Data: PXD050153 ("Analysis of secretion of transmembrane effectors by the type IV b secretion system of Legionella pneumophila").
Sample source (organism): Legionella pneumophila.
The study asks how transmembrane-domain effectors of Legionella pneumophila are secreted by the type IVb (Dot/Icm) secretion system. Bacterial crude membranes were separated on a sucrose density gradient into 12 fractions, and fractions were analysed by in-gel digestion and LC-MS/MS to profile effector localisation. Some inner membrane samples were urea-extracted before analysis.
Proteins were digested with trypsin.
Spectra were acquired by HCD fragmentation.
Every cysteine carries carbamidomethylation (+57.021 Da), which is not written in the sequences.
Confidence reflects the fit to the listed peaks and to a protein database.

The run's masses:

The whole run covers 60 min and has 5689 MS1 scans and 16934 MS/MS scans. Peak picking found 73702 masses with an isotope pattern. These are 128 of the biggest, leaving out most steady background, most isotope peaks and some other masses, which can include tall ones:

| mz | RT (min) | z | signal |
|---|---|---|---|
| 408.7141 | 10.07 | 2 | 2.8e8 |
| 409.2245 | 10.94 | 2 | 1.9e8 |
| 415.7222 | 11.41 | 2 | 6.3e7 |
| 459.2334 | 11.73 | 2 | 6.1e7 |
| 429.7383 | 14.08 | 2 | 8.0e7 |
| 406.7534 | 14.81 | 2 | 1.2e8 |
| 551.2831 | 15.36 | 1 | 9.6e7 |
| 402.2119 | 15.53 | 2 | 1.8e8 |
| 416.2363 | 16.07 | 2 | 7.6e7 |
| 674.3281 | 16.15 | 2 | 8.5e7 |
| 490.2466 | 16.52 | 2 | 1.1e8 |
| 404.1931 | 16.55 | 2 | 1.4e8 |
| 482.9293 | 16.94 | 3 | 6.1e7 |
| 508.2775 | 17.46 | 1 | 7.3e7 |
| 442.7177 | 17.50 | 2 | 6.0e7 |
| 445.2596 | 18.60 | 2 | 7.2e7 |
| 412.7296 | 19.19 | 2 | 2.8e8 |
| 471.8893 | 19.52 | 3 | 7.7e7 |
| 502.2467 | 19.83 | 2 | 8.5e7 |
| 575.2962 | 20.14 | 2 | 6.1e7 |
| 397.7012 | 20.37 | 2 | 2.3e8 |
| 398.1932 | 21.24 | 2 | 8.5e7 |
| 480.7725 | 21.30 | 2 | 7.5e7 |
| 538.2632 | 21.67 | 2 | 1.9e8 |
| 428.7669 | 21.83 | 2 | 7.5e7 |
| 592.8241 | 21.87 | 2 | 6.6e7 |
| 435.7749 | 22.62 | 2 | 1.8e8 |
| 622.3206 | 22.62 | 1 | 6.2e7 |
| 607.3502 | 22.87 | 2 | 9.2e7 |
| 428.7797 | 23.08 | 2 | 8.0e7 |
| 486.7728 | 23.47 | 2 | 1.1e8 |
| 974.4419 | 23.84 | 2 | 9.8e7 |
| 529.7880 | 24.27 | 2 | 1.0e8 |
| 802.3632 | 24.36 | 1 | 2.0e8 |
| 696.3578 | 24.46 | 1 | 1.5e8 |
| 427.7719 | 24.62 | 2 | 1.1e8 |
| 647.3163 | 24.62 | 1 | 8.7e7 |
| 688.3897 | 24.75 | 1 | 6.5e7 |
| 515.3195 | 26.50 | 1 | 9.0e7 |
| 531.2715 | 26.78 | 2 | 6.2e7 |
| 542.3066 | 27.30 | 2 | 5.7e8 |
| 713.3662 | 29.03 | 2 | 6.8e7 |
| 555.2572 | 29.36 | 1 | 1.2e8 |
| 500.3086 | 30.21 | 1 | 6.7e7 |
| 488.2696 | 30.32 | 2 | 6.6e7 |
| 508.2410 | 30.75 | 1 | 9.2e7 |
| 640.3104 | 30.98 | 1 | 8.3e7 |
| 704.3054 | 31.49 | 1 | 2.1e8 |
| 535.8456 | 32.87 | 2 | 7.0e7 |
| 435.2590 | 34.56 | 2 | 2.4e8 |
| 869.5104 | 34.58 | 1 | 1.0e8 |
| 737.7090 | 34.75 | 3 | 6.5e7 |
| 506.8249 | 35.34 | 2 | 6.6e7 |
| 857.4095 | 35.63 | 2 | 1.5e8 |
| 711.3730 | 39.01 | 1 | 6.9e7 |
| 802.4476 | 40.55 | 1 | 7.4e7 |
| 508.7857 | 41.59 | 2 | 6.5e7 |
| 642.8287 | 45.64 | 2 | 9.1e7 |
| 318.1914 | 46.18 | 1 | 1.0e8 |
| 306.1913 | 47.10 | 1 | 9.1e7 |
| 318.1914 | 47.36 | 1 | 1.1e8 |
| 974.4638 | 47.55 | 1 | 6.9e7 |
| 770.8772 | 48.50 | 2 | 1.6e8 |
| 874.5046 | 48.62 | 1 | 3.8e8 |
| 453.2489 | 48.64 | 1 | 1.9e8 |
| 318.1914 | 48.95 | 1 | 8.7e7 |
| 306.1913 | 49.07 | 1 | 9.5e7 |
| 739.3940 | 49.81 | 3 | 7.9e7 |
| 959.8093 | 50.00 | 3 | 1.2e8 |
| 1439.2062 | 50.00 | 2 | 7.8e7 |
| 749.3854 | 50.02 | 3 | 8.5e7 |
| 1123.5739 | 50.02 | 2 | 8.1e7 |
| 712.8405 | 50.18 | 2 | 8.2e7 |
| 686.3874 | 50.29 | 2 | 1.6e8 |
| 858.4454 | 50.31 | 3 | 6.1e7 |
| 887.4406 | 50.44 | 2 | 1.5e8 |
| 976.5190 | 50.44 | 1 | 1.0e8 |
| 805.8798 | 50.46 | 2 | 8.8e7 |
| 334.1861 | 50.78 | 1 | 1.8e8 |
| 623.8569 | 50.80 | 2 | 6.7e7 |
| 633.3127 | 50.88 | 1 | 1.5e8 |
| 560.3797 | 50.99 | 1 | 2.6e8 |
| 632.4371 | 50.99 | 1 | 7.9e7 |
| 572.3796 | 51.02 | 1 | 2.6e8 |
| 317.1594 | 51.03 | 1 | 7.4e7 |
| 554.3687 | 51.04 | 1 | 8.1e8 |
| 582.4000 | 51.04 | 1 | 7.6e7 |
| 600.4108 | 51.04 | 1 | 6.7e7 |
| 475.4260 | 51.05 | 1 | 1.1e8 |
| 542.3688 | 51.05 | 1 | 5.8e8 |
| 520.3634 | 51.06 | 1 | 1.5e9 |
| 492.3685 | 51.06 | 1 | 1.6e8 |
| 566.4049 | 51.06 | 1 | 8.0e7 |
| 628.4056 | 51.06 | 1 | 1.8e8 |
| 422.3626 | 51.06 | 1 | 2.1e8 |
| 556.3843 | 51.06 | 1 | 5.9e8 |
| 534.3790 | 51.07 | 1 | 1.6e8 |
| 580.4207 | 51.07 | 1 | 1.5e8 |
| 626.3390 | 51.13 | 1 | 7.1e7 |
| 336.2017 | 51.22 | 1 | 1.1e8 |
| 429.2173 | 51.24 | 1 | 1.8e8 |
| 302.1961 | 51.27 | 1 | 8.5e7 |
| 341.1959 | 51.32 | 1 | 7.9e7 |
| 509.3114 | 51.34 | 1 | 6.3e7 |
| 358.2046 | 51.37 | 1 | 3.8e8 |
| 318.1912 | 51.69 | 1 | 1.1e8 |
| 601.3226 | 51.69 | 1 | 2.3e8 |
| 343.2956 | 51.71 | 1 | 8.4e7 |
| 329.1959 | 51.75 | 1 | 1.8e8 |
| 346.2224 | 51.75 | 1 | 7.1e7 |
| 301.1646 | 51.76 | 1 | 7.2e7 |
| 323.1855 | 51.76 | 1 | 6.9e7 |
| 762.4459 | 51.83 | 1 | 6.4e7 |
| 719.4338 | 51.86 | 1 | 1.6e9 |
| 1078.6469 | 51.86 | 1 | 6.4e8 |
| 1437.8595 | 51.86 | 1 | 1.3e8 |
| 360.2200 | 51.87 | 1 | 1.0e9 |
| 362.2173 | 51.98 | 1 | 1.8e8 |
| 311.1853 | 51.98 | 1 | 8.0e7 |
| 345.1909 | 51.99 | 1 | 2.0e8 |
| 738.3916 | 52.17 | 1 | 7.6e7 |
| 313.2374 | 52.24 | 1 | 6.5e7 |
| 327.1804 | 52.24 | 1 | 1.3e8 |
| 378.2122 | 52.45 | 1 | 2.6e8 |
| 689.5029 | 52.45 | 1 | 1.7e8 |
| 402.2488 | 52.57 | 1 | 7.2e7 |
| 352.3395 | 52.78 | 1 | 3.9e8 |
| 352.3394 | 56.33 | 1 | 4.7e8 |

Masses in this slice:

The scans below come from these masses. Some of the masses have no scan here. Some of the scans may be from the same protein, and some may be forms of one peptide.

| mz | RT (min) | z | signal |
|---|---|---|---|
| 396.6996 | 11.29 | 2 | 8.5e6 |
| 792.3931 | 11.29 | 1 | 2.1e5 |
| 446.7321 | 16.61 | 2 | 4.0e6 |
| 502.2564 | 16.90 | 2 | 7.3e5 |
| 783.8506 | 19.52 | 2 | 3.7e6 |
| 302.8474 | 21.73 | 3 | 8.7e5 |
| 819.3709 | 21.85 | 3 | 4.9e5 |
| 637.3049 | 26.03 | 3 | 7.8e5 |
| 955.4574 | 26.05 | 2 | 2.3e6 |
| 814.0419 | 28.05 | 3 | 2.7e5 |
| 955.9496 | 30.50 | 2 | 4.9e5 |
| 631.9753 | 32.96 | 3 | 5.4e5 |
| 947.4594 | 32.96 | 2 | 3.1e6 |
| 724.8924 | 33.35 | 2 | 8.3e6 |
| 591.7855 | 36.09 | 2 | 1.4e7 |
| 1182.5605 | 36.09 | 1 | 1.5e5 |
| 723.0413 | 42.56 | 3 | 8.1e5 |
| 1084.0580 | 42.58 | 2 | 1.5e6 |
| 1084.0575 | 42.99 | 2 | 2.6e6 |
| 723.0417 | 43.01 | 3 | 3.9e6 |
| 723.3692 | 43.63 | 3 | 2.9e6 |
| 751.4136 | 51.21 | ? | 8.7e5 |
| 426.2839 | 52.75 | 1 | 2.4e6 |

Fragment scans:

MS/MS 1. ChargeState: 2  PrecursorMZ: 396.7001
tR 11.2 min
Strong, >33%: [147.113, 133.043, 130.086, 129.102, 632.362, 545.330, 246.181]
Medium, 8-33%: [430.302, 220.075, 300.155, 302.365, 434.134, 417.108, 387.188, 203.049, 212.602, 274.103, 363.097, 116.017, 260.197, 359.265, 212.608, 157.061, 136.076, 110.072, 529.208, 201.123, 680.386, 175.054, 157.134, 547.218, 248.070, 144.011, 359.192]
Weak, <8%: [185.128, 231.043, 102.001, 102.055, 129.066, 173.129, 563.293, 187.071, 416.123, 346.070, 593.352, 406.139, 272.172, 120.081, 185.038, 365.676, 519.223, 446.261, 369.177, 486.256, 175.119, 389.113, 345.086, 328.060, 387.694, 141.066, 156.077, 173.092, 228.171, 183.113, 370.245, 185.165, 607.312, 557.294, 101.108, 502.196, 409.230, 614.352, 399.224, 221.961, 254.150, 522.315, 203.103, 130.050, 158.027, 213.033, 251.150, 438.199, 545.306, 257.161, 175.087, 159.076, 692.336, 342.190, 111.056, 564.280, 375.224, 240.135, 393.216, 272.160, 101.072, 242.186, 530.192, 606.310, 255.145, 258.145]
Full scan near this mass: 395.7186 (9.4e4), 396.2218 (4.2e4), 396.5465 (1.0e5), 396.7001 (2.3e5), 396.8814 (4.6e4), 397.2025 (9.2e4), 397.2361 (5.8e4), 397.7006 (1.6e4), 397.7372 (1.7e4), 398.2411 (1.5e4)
Hits:
  CSDALVK, probability 99%
Source protein: DUF945 domain-containing protein (JBJ86_08235, A0AAN5T1A0)
Fragment ions: 101.108 [K immonium], 129.102 [y1-H2O], 130.086 [y1-NH3], 133.043 [a1], 147.113 [y1], 157.134 [AL-CO internal], 159.076 [DA-CO internal], 185.128 [AL internal], 187.071 [DA internal], 220.075 [a2], 228.171 [y2-H2O], 246.181 [y2], 248.070 [b2], 274.103 [SDA internal], 300.155 [DAL internal], 345.086 [b3-H2O], 359.265 [y3], 363.097 [b3], 387.188 [SDAL internal], 387.694 [parent-H2O++], 399.224 [DALV internal], 406.139 [a4], 416.123 [b4-H2O], 430.302 [y4], 434.134 [b4], 519.223 [a5], 529.208 [b5-H2O], 545.330 [y5], 547.218 [b5], 614.352 [y6-H2O], 632.362 [y6]

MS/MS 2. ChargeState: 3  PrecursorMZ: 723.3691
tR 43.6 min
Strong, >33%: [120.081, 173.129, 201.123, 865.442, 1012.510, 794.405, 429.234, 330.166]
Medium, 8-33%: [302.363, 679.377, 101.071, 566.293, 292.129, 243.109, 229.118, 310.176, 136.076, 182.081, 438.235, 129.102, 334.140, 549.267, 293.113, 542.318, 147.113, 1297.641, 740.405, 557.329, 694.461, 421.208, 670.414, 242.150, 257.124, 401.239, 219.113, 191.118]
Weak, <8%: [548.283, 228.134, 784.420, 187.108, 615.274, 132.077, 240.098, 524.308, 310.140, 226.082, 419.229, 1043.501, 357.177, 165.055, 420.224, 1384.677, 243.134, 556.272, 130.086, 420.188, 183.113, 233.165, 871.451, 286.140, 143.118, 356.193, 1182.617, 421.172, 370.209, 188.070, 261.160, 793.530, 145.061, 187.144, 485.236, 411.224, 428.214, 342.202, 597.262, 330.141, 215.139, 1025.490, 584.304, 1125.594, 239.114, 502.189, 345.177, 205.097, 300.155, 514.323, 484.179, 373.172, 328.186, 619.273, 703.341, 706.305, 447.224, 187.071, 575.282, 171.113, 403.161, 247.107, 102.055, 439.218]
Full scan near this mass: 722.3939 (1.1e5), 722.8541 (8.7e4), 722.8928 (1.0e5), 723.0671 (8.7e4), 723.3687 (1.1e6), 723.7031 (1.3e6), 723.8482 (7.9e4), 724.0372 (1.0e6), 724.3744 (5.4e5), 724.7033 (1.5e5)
Hits:
  TVEVINQSN[+0.9840]GLFADIQQYK, probability 99%
Source protein: DUF945 domain-containing protein (JBJ86_08235, A0AAN5T1A0)
Fragment ions: 101.071 [Q immonium], 102.055 [E immonium], 120.081 [F immonium], 129.102 [y1-H2O], 130.086 [y1-NH3], 136.076 [Y immonium], 143.118 [GL-CO internal], 147.113 [y1], 171.113 [GL internal], 173.129 [a2], 183.113 [b2-H2O], 187.071 [AD internal], 191.118 [FA-CO internal], 201.123 [b2], 219.113 [FA internal], 228.134 [IN internal], 229.118 [VE internal], 233.165 [LF-CO internal], 242.150 [IQ internal], 243.109 [NQ internal], 257.124 [QQ internal], 261.160 [LF internal], 286.140 [N[+0.9840]GL internal], 292.129 [QY internal], 300.155 [ADI internal], 310.176 [y2], 328.186 [VEV internal], 330.141 [NQS internal], 330.166 [b3], 334.140 [FAD internal], 342.202 [EVI internal], 356.193 [INQ internal], 357.177 [DIQ internal], 370.209 [IQQ internal], 373.172 [SN[+0.9840]GL internal], 401.239 [a4], 411.224 [b4-H2O], 420.188 [QQY internal], 420.224 [y3-H2O], 421.208 [y3-NH3], 428.214 [ADIQ internal], 429.234 [b4], 438.235 [y3], 447.224 [LFAD internal], 485.236 [DIQQ internal], 514.323 [a5], 524.308 [b5-H2O], 542.318 [b5], 548.283 [y4-H2O], 549.267 [y4-NH3], 566.293 [y4], 679.377 [y5], 784.420 [b7], 794.405 [y6], 865.442 [y7], 871.451 [b8], 1012.510 [y8], 1025.490 [b10-H2O], 1043.501 [b10], 1125.594 [y9], 1182.617 [y10], 1297.641 [y11], 1384.677 [y12]

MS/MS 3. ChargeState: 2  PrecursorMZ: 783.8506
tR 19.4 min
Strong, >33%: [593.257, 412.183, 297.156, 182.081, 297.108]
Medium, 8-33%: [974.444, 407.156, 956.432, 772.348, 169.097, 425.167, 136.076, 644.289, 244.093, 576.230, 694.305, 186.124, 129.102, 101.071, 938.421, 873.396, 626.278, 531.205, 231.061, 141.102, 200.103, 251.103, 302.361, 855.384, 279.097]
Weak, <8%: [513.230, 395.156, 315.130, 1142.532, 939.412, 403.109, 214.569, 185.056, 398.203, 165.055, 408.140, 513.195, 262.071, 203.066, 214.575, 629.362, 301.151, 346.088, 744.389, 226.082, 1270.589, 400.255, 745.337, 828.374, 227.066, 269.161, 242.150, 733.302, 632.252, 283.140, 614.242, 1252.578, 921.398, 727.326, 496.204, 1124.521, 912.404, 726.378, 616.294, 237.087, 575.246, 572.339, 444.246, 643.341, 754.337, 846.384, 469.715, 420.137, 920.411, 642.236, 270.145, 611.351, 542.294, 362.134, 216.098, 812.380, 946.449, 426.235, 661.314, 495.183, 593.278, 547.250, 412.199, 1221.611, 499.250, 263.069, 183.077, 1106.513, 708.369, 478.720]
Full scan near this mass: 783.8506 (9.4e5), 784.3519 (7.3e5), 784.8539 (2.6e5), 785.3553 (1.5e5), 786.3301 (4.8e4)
Hits:
  DDDGKLQTTPAQDY, probability 99%
Source protein: DUF945 domain-containing protein (JBJ86_08235, A0AAN5T1A0)
Fragment ions: 101.071 [Q immonium], 136.076 [Y immonium], 141.102 [PA-CO internal], 169.097 [PA internal], 182.081 [y1], 186.124 [GK internal], 200.103 [AQ internal], 203.066 [a2], 216.098 [QD-CO internal], 231.061 [b2], 242.150 [LQ internal], 244.093 [QD internal], 270.145 [TPA internal], 279.097 [y2-H2O], 297.108 [y2], 297.156 [PAQ internal], 301.151 [DGK internal], 315.130 [AQD internal], 346.088 [b3], 398.203 [TPAQ internal], 403.109 [b4], 407.156 [y3-H2O], 408.140 [y3-NH3], 412.183 [PAQD internal], 425.167 [y3], 444.246 [LQTT internal], 478.720 [b9-H2O++], 496.204 [y4], 513.195 [b5-H2O], 531.205 [b5], 575.246 [y5-H2O], 576.230 [y5-NH3], 593.257 [y5], 616.294 [a6], 626.278 [b6-H2O], 644.289 [b6], 694.305 [y6], 754.337 [b7-H2O], 772.348 [b7], 855.384 [b8-H2O], 873.396 [b8], 946.449 [a9], 956.432 [b9-H2O], 974.444 [b9], 1124.521 [b11-H2O], 1142.532 [b11], 1221.611 [y11], 1252.578 [b12-H2O], 1270.589 [b12]

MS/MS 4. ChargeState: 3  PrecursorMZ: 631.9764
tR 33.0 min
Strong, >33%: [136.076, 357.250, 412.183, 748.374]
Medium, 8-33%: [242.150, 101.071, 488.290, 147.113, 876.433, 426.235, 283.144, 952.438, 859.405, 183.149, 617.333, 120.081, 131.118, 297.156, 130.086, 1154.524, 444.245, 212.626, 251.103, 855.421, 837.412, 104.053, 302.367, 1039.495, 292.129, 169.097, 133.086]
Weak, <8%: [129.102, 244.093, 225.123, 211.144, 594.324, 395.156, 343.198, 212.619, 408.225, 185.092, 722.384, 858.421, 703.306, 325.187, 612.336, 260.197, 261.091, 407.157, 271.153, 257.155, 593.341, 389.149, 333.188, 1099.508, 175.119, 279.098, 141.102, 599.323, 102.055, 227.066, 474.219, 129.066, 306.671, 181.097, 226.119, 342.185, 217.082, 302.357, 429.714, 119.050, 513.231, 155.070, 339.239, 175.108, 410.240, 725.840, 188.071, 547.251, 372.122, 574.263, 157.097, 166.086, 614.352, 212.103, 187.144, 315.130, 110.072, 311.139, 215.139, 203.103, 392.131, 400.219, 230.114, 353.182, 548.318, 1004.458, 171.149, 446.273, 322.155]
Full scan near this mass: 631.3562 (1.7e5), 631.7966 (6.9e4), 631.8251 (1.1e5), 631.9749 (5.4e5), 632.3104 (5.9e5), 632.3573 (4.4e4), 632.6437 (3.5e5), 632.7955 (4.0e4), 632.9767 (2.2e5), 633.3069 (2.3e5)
Hits:
  LQTTPAQDYQMEMPIK, probability 99%
Source protein: DUF945 domain-containing protein (JBJ86_08235, A0AAN5T1A0)
Fragment ions: 101.071 [Q immonium], 102.055 [E immonium], 104.053 [M immonium], 129.102 [y1-H2O], 130.086 [y1-NH3], 136.076 [Y immonium], 141.102 [PA-CO internal], 147.113 [y1], 169.097 [PA internal], 175.108 [TT-CO internal], 183.149 [PI-CO internal], 185.092 [TT-H2O internal], 203.103 [TT internal], 211.144 [PI internal], 212.103 [QT-H2O internal], 225.123 [b2-NH3], 230.114 [QT internal], 242.150 [b2], 244.093 [QD internal], 251.103 [DY-CO internal], 260.197 [y2], 261.091 [ME internal], 279.098 [DY internal], 292.129 [YQ internal], 297.156 [PAQ internal], 315.130 [AQD internal], 325.187 [b3-H2O], 339.239 [y3-H2O], 342.185 [MPI internal], 343.198 [b3], 357.250 [y3], 389.149 [QME internal], 392.131 [MEM internal], 407.157 [QDY internal], 412.183 [PAQD internal], 426.235 [b4-H2O], 429.714 [y7-H2O++], 444.245 [b4], 488.290 [y4], 594.324 [b6-H2O], 599.323 [y5-H2O], 612.336 [b6], 617.333 [y5], 703.306 [PAQDYQ internal], 722.384 [b7-H2O], 725.840 [y12++], 748.374 [y6], 837.412 [b8-H2O], 855.421 [b8], 858.421 [y7-H2O], 859.405 [y7-NH3], 876.433 [y7], 1039.495 [y8], 1154.524 [y9]
Likely also present: YFDDEFIGTR/2 at m/z 631.79, with 175.119 [y1], 311.139 [b2], 333.188 [y3], 446.273 [y4], 593.341 [y5], 952.438 [y8], 1099.508 [y9]

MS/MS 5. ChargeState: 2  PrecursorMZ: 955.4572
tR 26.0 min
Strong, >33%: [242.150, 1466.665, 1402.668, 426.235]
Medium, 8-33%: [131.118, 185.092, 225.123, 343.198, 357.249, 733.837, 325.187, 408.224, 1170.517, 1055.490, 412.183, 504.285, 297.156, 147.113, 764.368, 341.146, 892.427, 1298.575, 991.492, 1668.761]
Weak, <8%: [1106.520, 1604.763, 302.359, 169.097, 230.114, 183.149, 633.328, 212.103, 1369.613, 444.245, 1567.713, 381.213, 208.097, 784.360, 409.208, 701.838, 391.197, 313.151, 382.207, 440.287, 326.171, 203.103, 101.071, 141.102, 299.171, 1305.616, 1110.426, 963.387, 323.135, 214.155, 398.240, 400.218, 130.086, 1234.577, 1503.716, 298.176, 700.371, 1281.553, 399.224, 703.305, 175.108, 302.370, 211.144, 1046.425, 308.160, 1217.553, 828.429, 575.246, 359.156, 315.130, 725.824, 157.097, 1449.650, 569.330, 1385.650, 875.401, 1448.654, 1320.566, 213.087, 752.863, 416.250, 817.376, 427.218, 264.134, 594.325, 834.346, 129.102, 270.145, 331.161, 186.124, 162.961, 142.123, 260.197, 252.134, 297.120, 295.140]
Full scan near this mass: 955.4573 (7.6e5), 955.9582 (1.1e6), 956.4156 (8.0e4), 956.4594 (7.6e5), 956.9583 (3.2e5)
Compared with scan 4, this peptide measures about 15.99 Da heavier. The peaks in common include scan 4's b2, b3, b4, y1, y2 and y3. Moved by the same mass: scan 4's y4 to 504.285, y5 to 633.328, y6 to 764.368, y7 to 892.427, y8 to 1055.490.
Hits:
  LQTTPAQDYQMEM[+15.9949]PIK, probability 99%
Source protein: DUF945 domain-containing protein (JBJ86_08235, A0AAN5T1A0)
Fragment ions: 101.071 [Q immonium], 129.102 [y1-H2O], 130.086 [y1-NH3], 141.102 [PA-CO internal], 147.113 [y1], 169.097 [PA internal], 175.108 [TT-CO internal], 183.149 [PI-CO internal], 185.092 [TT-H2O internal], 203.103 [TT internal], 211.144 [PI internal], 212.103 [QT-H2O internal], 214.155 [a2], 225.123 [b2-NH3], 230.114 [QT internal], 242.150 [b2], 252.134 [TPA-H2O internal], 260.197 [y2], 270.145 [TPA internal], 297.156 [PAQ internal], 313.151 [QTT-H2O internal], 315.130 [AQD internal], 325.187 [b3-H2O], 326.171 [b3-NH3], 331.161 [QTT internal], 343.198 [b3], 357.249 [y3], 412.183 [PAQD internal], 416.250 [a4], 426.235 [b4-H2O], 427.218 [b4-NH3], 440.287 [y4-CH4SO], 444.245 [b4], 504.285 [y4], 569.330 [y5-CH4SO], 575.246 [PAQDY internal], 594.325 [b6-H2O], 633.328 [y5], 700.371 [y6-CH4SO], 701.838 [y12-CH4SO++], 703.305 [PAQDYQ internal], 733.837 [y12++], 764.368 [y6], 784.360 [y13++], 828.429 [y7-CH4SO], 875.401 [y7-NH3], 892.427 [y7], 991.492 [y8-CH4SO], 1055.490 [y8], 1106.520 [y9-CH4SO], 1170.517 [y9], 1234.577 [y10-CH4SO], 1281.553 [y10-NH3], 1298.575 [y10], 1305.616 [y11-CH4SO], 1369.613 [y11], 1402.668 [y12-CH4SO], 1448.654 [y12-H2O], 1449.650 [y12-NH3], 1466.665 [y12], 1503.716 [y13-CH4SO], 1567.713 [y13], 1604.763 [y14-CH4SO], 1668.761 [y14]

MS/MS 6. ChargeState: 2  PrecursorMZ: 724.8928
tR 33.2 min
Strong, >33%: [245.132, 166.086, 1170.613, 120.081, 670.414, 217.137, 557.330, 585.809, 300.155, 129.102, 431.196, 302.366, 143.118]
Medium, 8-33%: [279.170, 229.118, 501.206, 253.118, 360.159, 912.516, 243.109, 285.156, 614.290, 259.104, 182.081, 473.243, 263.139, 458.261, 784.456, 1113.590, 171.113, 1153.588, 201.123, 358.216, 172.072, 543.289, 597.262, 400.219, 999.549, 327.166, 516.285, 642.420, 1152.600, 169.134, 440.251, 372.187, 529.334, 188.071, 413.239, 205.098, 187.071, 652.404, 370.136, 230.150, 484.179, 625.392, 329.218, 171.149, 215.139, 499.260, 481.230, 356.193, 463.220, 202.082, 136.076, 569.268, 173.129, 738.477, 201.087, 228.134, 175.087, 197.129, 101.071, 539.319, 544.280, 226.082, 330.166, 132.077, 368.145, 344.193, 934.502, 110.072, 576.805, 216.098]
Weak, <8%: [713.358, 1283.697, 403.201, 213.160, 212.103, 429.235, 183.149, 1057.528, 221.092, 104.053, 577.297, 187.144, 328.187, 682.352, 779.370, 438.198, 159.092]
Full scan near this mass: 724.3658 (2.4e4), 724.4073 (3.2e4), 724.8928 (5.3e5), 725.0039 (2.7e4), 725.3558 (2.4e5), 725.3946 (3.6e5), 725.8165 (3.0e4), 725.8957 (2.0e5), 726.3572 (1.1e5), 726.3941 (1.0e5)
Hits:
  KTVEVINQSNGLF, probability 99%
Source protein: DUF945 domain-containing protein (JBJ86_08235, A0AAN5T1A0)
Fragment ions: 101.071 [Q immonium], 120.081 [F immonium], 166.086 [y1], 230.150 [b2], 259.104 [SNG internal], 279.170 [y2], 285.156 [NGL internal], 328.187 [VEV internal], 329.218 [b3], 330.166 [TVE internal], 356.193 [INQ internal], 372.187 [SNGL internal], 429.235 [TVEV internal], 440.251 [b4-H2O], 458.261 [b4], 529.334 [a5], 539.319 [b5-H2O], 557.330 [b5], 576.805 [b11-H2O++], 577.297 [b11-NH3++], 585.809 [b11++], 642.420 [a6], 652.404 [b6-H2O], 670.414 [b6], 779.370 [y7], 784.456 [b7], 912.516 [b8], 999.549 [b9], 1113.590 [b10], 1152.600 [b11-H2O], 1153.588 [b11-NH3], 1170.613 [b11], 1283.697 [b12]

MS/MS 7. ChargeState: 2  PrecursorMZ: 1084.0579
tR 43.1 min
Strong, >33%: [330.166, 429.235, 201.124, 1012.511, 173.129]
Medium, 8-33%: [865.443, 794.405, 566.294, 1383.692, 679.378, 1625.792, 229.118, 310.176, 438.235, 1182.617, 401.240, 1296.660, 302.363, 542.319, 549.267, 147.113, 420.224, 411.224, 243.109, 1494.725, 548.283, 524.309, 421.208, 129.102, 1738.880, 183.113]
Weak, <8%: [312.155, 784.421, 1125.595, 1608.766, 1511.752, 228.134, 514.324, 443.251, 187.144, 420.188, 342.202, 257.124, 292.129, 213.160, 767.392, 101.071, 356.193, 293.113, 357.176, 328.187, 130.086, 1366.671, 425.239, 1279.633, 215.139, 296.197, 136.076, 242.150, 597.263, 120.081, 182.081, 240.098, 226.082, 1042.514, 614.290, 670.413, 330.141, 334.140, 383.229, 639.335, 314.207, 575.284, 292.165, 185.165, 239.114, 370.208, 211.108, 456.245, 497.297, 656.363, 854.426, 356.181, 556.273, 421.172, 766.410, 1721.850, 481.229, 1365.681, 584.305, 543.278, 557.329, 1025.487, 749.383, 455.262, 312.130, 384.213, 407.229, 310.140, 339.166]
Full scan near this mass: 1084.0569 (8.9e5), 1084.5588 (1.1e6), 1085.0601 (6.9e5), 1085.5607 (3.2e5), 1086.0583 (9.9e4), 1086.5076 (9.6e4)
Against scan 2, the neutral mass is about 0.98 Da lighter. The peaks in common include that scan's y3, y4, y5, y6, y7, y8, y9 and y10. Shifted by that mass: scan 2's b10 to 1042.514, y11 to 1296.660, y12 to 1383.692.
Hits:
  TVEVINQSNGLFADIQQYK, probability 99%
Source protein: DUF945 domain-containing protein (JBJ86_08235, A0AAN5T1A0)
Fragment ions: 101.071 [Q immonium], 120.081 [F immonium], 129.102 [y1-H2O], 130.086 [y1-NH3], 136.076 [Y immonium], 147.113 [y1], 173.129 [a2], 183.113 [b2-H2O], 185.165 [VI-CO internal], 201.124 [b2], 211.108 [VE-H2O internal], 213.160 [VI internal], 228.134 [IN internal], 229.118 [VE internal], 242.150 [IQ internal], 243.109 [NQ internal], 257.124 [QQ internal], 292.129 [QY internal], 292.165 [y2-H2O], 310.176 [y2], 312.130 [NQS-H2O internal], 312.155 [b3-H2O], 328.187 [VEV internal], 330.141 [NQS internal], 330.166 [b3], 334.140 [FAD internal], 342.202 [EVI internal], 356.193 [INQ internal], 357.176 [DIQ internal], 370.208 [IQQ internal], 401.240 [a4], 411.224 [b4-H2O], 420.188 [QQY internal], 420.224 [y3-H2O], 421.208 [y3-NH3], 429.235 [b4], 438.235 [y3], 455.262 [VINQ internal], 456.245 [EVIN internal], 514.324 [a5], 524.309 [b5-H2O], 542.319 [b5], 548.283 [y4-H2O], 549.267 [y4-NH3], 566.294 [y4], 639.335 [b6-NH3], 656.363 [b6], 679.378 [y5], 766.410 [b7-H2O], 767.392 [b7-NH3], 784.421 [b7], 794.405 [y6], 854.426 [b8-NH3], 865.443 [y7], 1012.511 [y8], 1025.487 [b10-NH3], 1042.514 [b10], 1125.595 [y9], 1182.617 [y10], 1279.633 [y11-NH3], 1296.660 [y11], 1365.681 [y12-H2O], 1366.671 [y12-NH3], 1383.692 [y12], 1494.725 [y13-NH3], 1511.752 [y13], 1608.766 [y14-NH3], 1625.792 [y14], 1721.850 [y15-NH3], 1738.880 [y15]

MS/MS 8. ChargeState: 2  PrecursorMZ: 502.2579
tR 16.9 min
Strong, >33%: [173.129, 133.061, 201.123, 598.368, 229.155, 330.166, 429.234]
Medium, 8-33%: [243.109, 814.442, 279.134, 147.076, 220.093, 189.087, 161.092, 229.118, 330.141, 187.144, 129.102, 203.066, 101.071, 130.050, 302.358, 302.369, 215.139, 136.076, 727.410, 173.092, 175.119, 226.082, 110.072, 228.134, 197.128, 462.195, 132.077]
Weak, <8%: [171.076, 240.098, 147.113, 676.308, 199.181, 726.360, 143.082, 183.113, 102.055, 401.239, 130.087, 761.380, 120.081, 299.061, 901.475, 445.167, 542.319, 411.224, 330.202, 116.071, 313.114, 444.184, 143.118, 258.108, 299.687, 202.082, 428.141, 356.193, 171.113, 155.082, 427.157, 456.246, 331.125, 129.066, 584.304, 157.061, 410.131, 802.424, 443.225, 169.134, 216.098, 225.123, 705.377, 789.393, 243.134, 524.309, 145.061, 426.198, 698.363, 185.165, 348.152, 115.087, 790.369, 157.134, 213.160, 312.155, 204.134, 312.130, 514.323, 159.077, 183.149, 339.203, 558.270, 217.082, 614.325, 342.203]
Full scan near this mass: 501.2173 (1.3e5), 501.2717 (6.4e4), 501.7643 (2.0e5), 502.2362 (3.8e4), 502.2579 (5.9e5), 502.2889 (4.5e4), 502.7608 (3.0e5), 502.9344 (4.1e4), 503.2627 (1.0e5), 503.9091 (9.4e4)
Relative to scan 7, this peptide measures about 1163.60 Da lighter. Recurring here: that scan's b2, b3, b4 and b5. Shifted by that mass: scan 7's y11 to 133.061 (y1 here), y12 to 220.093 (y2 here), y13 to 348.152 (y3 here), y14 to 462.195 (y4 here).
Hits:
  TVEVINQSN, probability 99%
Source protein: DUF945 domain-containing protein (JBJ86_08235, A0AAN5T1A0)
Fragment ions: 101.071 [Q immonium], 102.055 [E immonium], 133.061 [y1], 173.129 [a2], 183.113 [b2-H2O], 201.123 [b2], 202.082 [y2-H2O], 203.066 [y2-NH3], 220.093 [y2], 312.155 [b3-H2O], 330.141 [y3-H2O], 330.166 [b3], 331.125 [y3-NH3], 342.203 [EVI internal], 348.152 [y3], 356.193 [INQ internal], 401.239 [a4], 411.224 [b4-H2O], 429.234 [b4], 443.225 [INQS internal], 444.184 [y4-H2O], 445.167 [y4-NH3], 456.246 [EVIN internal], 462.195 [y4], 514.323 [a5], 524.309 [b5-H2O], 542.319 [b5]

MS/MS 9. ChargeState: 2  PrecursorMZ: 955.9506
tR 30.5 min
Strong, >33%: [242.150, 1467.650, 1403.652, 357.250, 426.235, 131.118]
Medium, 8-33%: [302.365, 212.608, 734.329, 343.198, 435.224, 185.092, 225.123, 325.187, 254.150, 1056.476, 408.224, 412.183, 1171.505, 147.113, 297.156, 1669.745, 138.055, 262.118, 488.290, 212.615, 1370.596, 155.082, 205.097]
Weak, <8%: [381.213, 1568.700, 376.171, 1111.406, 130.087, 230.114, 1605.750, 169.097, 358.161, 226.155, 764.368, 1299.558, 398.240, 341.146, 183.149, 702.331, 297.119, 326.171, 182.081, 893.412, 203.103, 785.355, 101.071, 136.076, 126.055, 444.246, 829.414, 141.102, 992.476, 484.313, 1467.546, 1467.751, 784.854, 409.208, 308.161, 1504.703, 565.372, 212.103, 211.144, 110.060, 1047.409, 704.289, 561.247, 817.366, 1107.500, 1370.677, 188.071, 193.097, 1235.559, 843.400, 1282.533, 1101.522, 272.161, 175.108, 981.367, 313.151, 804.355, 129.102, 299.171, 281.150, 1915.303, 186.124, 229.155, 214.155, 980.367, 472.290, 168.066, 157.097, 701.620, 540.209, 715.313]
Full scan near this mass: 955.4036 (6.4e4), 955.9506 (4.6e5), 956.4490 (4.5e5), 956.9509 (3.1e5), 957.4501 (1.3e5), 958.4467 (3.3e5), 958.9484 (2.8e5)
Hits:
  LQTTPAQDYEM[+15.9949]EMPIK, probability 98%
Source protein: DUF945 domain-containing protein (JBJ86_08235, A0AAN5T1A0) (or a close relative)
Fragment ions: 101.071 [Q immonium], 129.102 [y1-H2O], 130.087 [y1-NH3], 136.076 [Y immonium], 141.102 [PA-CO internal], 147.113 [y1], 169.097 [PA internal], 175.108 [TT-CO internal], 183.149 [PI-CO internal], 185.092 [TT-H2O internal], 203.103 [TT internal], 211.144 [PI internal], 212.103 [QT-H2O internal], 214.155 [a2], 225.123 [b2-NH3], 230.114 [QT internal], 242.150 [b2], 297.156 [PAQ internal], 325.187 [b3-H2O], 326.171 [b3-NH3], 343.198 [b3], 357.250 [y3], 412.183 [PAQD internal], 426.235 [b4-H2O], 444.246 [b4], 488.290 [y4], 702.331 [y12-CH4SO++], 704.289 [PAQDYE internal], 734.329 [y12++], 764.368 [y6], 784.854 [y13++], 785.355 [y13++ isotope], 829.414 [y7-CH4SO], 893.412 [y7], 992.476 [y8-CH4SO], 1056.476 [y8], 1107.500 [y9-CH4SO], 1171.505 [y9], 1235.559 [y10-CH4SO], 1282.533 [y10-NH3], 1299.558 [y10], 1370.596 [y11], 1403.652 [y12-CH4SO], 1467.650 [y12], 1504.703 [y13-CH4SO], 1568.700 [y13], 1605.750 [y14-CH4SO], 1669.745 [y14]

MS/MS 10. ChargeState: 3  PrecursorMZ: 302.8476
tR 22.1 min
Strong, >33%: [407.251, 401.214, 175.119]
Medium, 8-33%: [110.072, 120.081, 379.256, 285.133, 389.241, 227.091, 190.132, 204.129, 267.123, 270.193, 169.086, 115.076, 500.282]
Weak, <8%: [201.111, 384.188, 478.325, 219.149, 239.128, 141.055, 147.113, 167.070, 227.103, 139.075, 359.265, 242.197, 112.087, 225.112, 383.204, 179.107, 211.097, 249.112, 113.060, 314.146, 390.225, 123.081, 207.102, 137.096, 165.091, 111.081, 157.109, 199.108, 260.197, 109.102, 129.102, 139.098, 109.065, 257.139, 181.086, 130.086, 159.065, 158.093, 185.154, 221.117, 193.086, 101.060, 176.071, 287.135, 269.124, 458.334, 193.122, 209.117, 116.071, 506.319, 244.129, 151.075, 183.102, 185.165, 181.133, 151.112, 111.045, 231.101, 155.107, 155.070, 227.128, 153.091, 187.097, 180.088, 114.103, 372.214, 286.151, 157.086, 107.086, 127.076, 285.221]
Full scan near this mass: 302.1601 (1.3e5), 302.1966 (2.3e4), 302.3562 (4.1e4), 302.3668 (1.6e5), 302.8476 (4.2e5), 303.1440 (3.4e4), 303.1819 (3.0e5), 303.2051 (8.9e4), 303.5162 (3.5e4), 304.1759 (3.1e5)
Hits:
  RLHVPER, probability 85%
  none of these, probability 15%
Source protein: DUF945 domain-containing protein (JBJ86_08235, A0AAN5T1A0)
Fragment ions: 110.072 [H immonium], 112.087 [R-NH3 immonium], 157.109 [y1-H2O], 158.093 [y1-NH3], 175.119 [y1], 199.108 [PE-CO internal], 201.111 [y3++], 204.129 [b3++], 227.103 [PE internal], 242.197 [a2], 270.193 [b2], 286.151 [y2-H2O], 287.135 [y2-NH3], 379.256 [a3], 383.204 [y3-H2O], 384.188 [y3-NH3], 389.241 [b3-H2O], 390.225 [b3-NH3], 401.214 [y3], 407.251 [b3], 478.325 [a4], 500.282 [y4], 506.319 [b4]

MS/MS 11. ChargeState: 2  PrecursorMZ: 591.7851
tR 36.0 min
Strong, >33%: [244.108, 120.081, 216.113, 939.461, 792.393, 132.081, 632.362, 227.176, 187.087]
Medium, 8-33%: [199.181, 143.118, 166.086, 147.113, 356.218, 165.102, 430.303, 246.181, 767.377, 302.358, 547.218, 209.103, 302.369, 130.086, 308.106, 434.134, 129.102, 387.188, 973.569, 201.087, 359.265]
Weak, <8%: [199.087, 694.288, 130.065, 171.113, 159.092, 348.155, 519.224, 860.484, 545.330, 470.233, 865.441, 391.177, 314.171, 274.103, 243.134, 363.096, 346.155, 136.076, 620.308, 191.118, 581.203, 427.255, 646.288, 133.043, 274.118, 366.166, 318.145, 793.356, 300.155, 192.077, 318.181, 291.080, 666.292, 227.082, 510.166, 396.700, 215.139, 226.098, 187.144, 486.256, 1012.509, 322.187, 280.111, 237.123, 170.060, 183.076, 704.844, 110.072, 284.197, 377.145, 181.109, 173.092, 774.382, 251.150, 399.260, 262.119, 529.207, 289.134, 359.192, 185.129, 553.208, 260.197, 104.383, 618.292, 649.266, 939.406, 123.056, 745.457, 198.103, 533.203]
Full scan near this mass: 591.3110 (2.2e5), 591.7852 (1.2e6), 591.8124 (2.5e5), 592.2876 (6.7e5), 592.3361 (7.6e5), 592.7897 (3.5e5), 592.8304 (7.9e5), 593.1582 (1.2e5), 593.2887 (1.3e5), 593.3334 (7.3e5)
Relative to scan 1, this peptide measures about 390.17 Da heavier. Recurring here: that scan's y1, y2, y3, y4, y5 and y6.
Hits:
  GWFCSDALVK, probability 99%
Source protein: DUF945 domain-containing protein (JBJ86_08235, A0AAN5T1A0)
Fragment ions: 120.081 [F immonium], 129.102 [y1-H2O], 130.086 [y1-NH3], 133.043 [C(cam) immonium], 147.113 [y1], 159.092 [W immonium], 185.129 [AL internal], 216.113 [a2], 226.098 [b2-H2O], 244.108 [b2], 246.181 [y2], 274.103 [SDA internal], 280.111 [FC-CO internal], 284.197 [ALV internal], 300.155 [DAL internal], 308.106 [FC internal], 359.265 [y3], 363.096 [CSD internal], 387.188 [SDAL internal], 391.177 [b3], 396.700 [y7++], 430.303 [y4], 434.134 [CSDA internal], 470.233 [y8++], 510.166 [FCSD internal], 545.330 [y5], 632.362 [y6], 774.382 [y7-H2O], 792.393 [y7], 939.461 [y8]

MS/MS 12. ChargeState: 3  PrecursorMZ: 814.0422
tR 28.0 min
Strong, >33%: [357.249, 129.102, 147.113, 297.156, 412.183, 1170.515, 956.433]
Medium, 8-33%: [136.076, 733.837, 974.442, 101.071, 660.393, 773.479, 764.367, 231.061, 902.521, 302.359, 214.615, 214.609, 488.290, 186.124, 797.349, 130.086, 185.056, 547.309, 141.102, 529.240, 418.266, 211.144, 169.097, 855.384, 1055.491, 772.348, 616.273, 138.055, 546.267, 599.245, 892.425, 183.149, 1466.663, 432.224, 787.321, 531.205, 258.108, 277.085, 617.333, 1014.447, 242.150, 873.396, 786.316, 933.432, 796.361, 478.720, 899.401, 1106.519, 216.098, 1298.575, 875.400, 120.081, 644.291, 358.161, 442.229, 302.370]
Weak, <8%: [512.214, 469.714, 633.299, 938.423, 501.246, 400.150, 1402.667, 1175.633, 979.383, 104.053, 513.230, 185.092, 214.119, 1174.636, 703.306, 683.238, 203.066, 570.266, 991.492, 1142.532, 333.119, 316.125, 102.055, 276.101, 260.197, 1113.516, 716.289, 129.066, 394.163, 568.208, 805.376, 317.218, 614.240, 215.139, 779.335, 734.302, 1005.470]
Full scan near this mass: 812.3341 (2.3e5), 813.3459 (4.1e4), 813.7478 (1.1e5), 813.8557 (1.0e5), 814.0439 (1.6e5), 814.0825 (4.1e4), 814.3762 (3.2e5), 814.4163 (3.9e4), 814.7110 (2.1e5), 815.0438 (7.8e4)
Against scan 5, this peptide measures about 530.20 Da heavier. Shared peaks include scan 5's y3, y6, y7, y8, y9, y10, y12 and y12++. Shifted by that mass: that scan's b2 to 772.348 (b7 here), b3 to 873.396 (b8 here), b4 to 974.442 (b9 here).
Hits:
  DDDGKLQTTPAQDYQM[+15.9949]EMPIK, probability 99%
Source protein: DUF945 domain-containing protein (JBJ86_08235, A0AAN5T1A0)
Fragment ions: 101.071 [Q immonium], 102.055 [E immonium], 104.053 [M immonium], 129.102 [y1-H2O], 130.086 [y1-NH3], 136.076 [Y immonium], 147.113 [y1], 203.066 [a2], 231.061 [b2], 260.197 [y2], 297.156 [PAQ internal], 357.249 [y3], 412.183 [PAQD internal], 478.720 [b9-H2O++], 488.290 [y4], 531.205 [b5], 568.208 [YQM[+15.9949]E internal], 617.333 [y5], 644.291 [b6], 703.306 [PAQDYQ internal], 733.837 [y12++], 764.367 [y6], 772.348 [b7], 855.384 [b8-H2O], 873.396 [b8], 875.400 [y7-NH3], 892.425 [y7], 956.433 [b9-H2O], 974.442 [b9], 991.492 [y8-CH4SO], 1055.491 [y8], 1106.519 [y9-CH4SO], 1142.532 [b11], 1170.515 [y9], 1298.575 [y10], 1402.667 [y12-CH4SO], 1466.663 [y12]

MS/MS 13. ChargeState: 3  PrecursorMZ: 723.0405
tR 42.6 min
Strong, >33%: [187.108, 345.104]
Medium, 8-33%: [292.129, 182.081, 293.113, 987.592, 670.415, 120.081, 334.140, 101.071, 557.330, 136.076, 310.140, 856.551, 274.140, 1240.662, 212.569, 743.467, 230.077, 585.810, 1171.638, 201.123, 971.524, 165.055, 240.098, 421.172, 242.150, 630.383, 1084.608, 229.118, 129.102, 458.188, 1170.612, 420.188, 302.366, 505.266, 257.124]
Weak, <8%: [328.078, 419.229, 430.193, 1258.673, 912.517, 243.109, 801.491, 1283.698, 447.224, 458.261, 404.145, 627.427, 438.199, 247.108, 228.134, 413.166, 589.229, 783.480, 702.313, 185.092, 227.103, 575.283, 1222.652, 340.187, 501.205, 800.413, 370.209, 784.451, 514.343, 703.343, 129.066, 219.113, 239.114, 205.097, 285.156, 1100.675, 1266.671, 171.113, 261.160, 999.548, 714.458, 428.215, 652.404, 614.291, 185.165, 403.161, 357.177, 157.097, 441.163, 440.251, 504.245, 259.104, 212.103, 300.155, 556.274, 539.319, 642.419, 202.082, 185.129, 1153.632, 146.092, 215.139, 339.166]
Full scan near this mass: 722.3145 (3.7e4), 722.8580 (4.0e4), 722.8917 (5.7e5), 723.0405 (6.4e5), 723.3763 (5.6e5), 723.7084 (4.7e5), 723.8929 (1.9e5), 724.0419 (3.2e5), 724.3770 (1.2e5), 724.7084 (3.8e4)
Relative to scan 6, this peptide measures about 718.33 Da heavier. Recurring here: that scan's b5, b6, b7, b8, b9, b11, b11++ and b12.
Hits:
  KTVEVINQSNGLFADIQQY, probability 99%
Source protein: DUF945 domain-containing protein (JBJ86_08235, A0AAN5T1A0)
Fragment ions: 101.071 [Q immonium], 120.081 [F immonium], 136.076 [Y immonium], 182.081 [y1], 259.104 [SNG internal], 285.156 [NGL internal], 292.129 [y2-H2O], 293.113 [y2-NH3], 300.155 [ADI internal], 310.140 [y2], 334.140 [FAD internal], 357.177 [DIQ internal], 370.209 [IQQ internal], 420.188 [y3-H2O], 421.172 [y3-NH3], 428.215 [ADIQ internal], 438.199 [y3], 440.251 [b4-H2O], 447.224 [LFAD internal], 458.261 [b4], 539.319 [b5-H2O], 557.330 [b5], 585.810 [b11++], 642.419 [a6], 652.404 [b6-H2O], 670.415 [b6], 784.451 [b7], 912.517 [b8], 999.548 [b9], 1170.612 [b11], 1266.671 [b12-NH3], 1283.698 [b12]

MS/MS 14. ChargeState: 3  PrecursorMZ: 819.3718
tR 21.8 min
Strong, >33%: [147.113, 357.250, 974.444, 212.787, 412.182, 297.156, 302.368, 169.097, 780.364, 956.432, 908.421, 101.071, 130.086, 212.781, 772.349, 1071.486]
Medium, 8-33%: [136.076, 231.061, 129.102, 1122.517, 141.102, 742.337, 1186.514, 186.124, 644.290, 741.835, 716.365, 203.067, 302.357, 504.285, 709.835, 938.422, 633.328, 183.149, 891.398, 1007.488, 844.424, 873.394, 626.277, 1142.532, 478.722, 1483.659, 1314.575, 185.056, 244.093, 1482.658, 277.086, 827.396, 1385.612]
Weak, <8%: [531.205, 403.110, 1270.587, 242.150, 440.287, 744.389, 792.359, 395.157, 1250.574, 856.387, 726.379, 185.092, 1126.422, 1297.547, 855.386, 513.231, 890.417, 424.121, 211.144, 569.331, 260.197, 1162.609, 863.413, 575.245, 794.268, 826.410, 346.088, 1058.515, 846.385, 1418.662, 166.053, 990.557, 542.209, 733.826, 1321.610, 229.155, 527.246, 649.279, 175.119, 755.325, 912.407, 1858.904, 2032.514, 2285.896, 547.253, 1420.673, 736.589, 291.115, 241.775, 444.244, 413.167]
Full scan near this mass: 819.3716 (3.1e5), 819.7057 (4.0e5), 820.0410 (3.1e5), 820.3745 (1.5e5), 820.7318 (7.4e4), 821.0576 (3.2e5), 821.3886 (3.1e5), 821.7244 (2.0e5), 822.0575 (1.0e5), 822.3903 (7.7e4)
Compared with scan 12, this peptide measures about 15.99 Da heavier. The peaks in common include that scan's b6, b7, b8, b9, b11, y1, y2 and y3. Moved by the same mass: that scan's y4 to 504.285, y5 to 633.328, y6 to 780.364, y7 to 908.421, y9 to 1186.514.
Hits:
  DDDGKLQTTPAQDYQM[+15.9949]EM[+15.9949]PIK, probability 99%
Source protein: DUF945 domain-containing protein (JBJ86_08235, A0AAN5T1A0)
Fragment ions: 101.071 [Q immonium], 129.102 [y1-H2O], 130.086 [y1-NH3], 136.076 [Y immonium], 141.102 [PA-CO internal], 147.113 [y1], 169.097 [PA internal], 183.149 [PI-CO internal], 186.124 [GK internal], 203.067 [a2], 211.144 [PI internal], 231.061 [b2], 242.150 [LQ internal], 244.093 [QD internal], 260.197 [y2], 277.086 [M[+15.9949]E internal], 297.156 [PAQ internal], 346.088 [b3], 357.250 [y3], 403.110 [b4], 412.182 [PAQD internal], 424.121 [M[+15.9949]EM[+15.9949] internal], 440.287 [y4-CH4SO], 444.244 [LQTT internal], 478.722 [b9-H2O++], 504.285 [y4], 527.246 [b10-H2O++], 531.205 [b5], 569.331 [y5-CH4SO], 575.245 [PAQDY internal], 626.277 [b6-H2O], 633.328 [y5], 644.290 [b6], 649.279 [y10-NH3++], 709.835 [y12-CH4SO++], 716.365 [y6-CH4SO], 741.835 [y12++], 742.337 [y12++ isotope], 755.325 [b7-NH3], 772.349 [b7], 780.364 [y6], 792.359 [y13++], 844.424 [y7-CH4SO], 855.386 [b8-H2O], 856.387 [b8-H2O isotope], 873.394 [b8], 890.417 [y7-H2O], 891.398 [y7-NH3], 908.421 [y7], 956.432 [b9-H2O], 974.444 [b9], 1007.488 [y8-CH4SO], 1071.486 [b10], 1122.517 [y9-CH4SO], 1142.532 [b11], 1186.514 [y9], 1250.574 [y10-CH4SO], 1270.587 [b12], 1297.547 [y10-NH3], 1314.575 [y10], 1321.610 [y11-CH4SO], 1385.612 [b13], 1418.662 [y12-CH4SO], 1482.658 [y12], 1483.659 [y12 isotope]

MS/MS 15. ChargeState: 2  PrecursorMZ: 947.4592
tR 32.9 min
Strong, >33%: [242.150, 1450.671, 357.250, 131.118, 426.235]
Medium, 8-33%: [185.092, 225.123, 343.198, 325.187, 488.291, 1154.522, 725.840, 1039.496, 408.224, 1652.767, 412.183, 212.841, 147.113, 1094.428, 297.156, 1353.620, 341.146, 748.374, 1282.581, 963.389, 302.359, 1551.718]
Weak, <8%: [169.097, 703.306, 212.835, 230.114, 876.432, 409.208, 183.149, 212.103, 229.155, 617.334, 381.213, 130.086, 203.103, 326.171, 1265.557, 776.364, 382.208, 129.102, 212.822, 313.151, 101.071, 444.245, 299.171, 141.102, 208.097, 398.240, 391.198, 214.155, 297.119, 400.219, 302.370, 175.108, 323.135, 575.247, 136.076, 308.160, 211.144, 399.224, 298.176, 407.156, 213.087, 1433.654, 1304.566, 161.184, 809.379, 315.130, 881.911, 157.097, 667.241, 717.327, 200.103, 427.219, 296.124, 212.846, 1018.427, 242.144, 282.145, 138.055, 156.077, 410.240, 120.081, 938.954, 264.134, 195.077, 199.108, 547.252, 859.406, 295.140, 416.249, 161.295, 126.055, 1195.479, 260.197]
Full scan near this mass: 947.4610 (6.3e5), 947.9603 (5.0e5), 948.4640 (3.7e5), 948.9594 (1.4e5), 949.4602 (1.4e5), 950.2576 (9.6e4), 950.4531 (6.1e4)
Same neutral mass as scan 4, in a different charge state and at about the same time. The peaks in common include that scan's y3, y4, y5, y6, y7, y8, y9 and y12++.
Hits:
  LQTTPAQDYQMEMPIK, probability 99%
Source protein: DUF945 domain-containing protein (JBJ86_08235, A0AAN5T1A0)
Fragment ions: 101.071 [Q immonium], 129.102 [y1-H2O], 130.086 [y1-NH3], 136.076 [Y immonium], 141.102 [PA-CO internal], 147.113 [y1], 169.097 [PA internal], 175.108 [TT-CO internal], 183.149 [PI-CO internal], 185.092 [TT-H2O internal], 199.108 [TP internal], 200.103 [AQ internal], 203.103 [TT internal], 211.144 [PI internal], 212.103 [QT-H2O internal], 214.155 [a2], 225.123 [b2-NH3], 230.114 [QT internal], 242.150 [b2], 260.197 [y2], 297.156 [PAQ internal], 315.130 [AQD internal], 325.187 [b3-H2O], 326.171 [b3-NH3], 343.198 [b3], 357.250 [y3], 407.156 [QDY internal], 412.183 [PAQD internal], 416.249 [a4], 426.235 [b4-H2O], 427.219 [b4-NH3], 444.245 [b4], 488.291 [y4], 575.247 [PAQDY internal], 617.334 [y5], 703.306 [PAQDYQ internal], 717.327 [y12-NH3++], 725.840 [y12++], 748.374 [y6], 776.364 [y13++], 859.406 [y7-NH3], 876.432 [y7], 881.911 [y15-H2O++], 938.954 [parent-NH3++], 1039.496 [y8], 1154.522 [y9], 1265.557 [y10-NH3], 1282.581 [y10], 1353.620 [y11], 1433.654 [y12-NH3], 1450.671 [y12], 1551.718 [y13], 1652.767 [y14]

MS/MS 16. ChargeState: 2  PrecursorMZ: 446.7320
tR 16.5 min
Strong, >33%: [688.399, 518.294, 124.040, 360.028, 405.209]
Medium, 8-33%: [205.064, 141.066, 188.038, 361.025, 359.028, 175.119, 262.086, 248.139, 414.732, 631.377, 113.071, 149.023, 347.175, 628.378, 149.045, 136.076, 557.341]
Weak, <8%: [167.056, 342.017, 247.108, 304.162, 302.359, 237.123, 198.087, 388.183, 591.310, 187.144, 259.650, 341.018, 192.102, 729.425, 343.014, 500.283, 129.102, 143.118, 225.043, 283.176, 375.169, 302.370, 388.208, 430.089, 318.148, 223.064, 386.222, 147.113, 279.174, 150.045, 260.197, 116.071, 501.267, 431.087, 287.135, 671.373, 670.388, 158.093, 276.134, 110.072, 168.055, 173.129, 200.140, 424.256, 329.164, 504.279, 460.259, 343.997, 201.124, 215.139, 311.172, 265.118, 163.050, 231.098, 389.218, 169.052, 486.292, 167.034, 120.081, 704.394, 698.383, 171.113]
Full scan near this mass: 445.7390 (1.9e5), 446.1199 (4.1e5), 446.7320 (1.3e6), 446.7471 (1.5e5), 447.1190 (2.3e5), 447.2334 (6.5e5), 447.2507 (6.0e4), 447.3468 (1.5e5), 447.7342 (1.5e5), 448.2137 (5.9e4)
Hits:
  GM[+15.9949]GILTER, probability 99%
Source protein: DUF945 domain-containing protein (JBJ86_08235, A0AAN5T1A0)
Fragment ions: 141.066 [b2-CH4SO], 143.118 [GI-CO internal], 158.093 [y1-NH3], 171.113 [GI internal], 175.119 [y1], 187.144 [LT-CO internal], 198.087 [b3-CH4SO], 205.064 [b2], 215.139 [LT internal], 231.098 [TE internal], 259.650 [y4++], 262.086 [b3], 287.135 [y2-NH3], 304.162 [y2], 311.172 [b4-CH4SO], 318.148 [M[+15.9949]GI internal], 347.175 [a4], 375.169 [b4], 388.183 [y3-NH3], 405.209 [y3], 414.732 [parent-CH4SO++], 424.256 [b5-CH4SO], 500.283 [y4-H2O], 501.267 [y4-NH3], 518.294 [y4], 631.377 [y5], 670.388 [y6-H2O], 671.373 [y6-NH3], 688.399 [y6]

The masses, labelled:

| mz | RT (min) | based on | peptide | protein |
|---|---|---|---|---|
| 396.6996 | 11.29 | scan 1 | CSDALVK | DUF945 domain-containing protein (A0AAN5T1A0) |
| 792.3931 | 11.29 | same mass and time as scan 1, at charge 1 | CSDALVK | DUF945 domain-containing protein (A0AAN5T1A0) |
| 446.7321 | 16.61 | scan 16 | GM[+15.9949]GILTER | DUF945 domain-containing protein (A0AAN5T1A0) |
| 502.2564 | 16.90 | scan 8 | TVEVINQSN | DUF945 domain-containing protein (A0AAN5T1A0) |
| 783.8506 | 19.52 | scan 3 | DDDGKLQTTPAQDY | DUF945 domain-containing protein (A0AAN5T1A0) |
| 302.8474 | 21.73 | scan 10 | RLHVPER | DUF945 domain-containing protein (A0AAN5T1A0) |
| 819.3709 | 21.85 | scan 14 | DDDGKLQTTPAQDYQM[+15.9949]EM[+15.9949]PIK | DUF945 domain-containing protein (A0AAN5T1A0) |
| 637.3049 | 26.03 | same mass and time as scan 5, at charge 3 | LQTTPAQDYQMEM[+15.9949]PIK | DUF945 domain-containing protein (A0AAN5T1A0) |
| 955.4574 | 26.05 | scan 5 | LQTTPAQDYQMEM[+15.9949]PIK | DUF945 domain-containing protein (A0AAN5T1A0) |
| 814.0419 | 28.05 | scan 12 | DDDGKLQTTPAQDYQM[+15.9949]EMPIK | DUF945 domain-containing protein (A0AAN5T1A0) |
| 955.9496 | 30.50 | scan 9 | LQTTPAQDYEM[+15.9949]EMPIK | DUF945 domain-containing protein (A0AAN5T1A0) (or a close relative) |
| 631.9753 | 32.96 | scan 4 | LQTTPAQDYQMEMPIK | DUF945 domain-containing protein (A0AAN5T1A0) |
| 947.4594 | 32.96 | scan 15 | LQTTPAQDYQMEMPIK | DUF945 domain-containing protein (A0AAN5T1A0) |
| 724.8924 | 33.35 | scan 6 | KTVEVINQSNGLF | DUF945 domain-containing protein (A0AAN5T1A0) |
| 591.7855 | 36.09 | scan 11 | GWFCSDALVK | DUF945 domain-containing protein (A0AAN5T1A0) |
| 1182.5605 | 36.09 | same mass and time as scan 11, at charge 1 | GWFCSDALVK | DUF945 domain-containing protein (A0AAN5T1A0) |
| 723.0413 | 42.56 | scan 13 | KTVEVINQSNGLFADIQQY | DUF945 domain-containing protein (A0AAN5T1A0) |
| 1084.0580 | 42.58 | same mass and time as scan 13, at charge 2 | KTVEVINQSNGLFADIQQY | DUF945 domain-containing protein (A0AAN5T1A0) |
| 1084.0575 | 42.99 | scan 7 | TVEVINQSNGLFADIQQYK | DUF945 domain-containing protein (A0AAN5T1A0) |
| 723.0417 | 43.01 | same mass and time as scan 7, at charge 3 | TVEVINQSNGLFADIQQYK | DUF945 domain-containing protein (A0AAN5T1A0) |
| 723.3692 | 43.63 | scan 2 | TVEVINQSN[+0.9840]GLFADIQQYK | DUF945 domain-containing protein (A0AAN5T1A0) |
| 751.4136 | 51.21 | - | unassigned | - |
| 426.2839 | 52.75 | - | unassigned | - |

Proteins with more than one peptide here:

- Scans 1, 2, 3, 4, 5, 6, 7, 8, 9, 10, 11, 12, 13, 14, 15 and 16: 12 peptides of DUF945 domain-containing protein (JBJ86_08235, A0AAN5T1A0). These scans cover residues 30-37, 41-60, 62-71, 73-79 and 83-103 of its 494 residues. 1 of the peptides could also come from a close relative.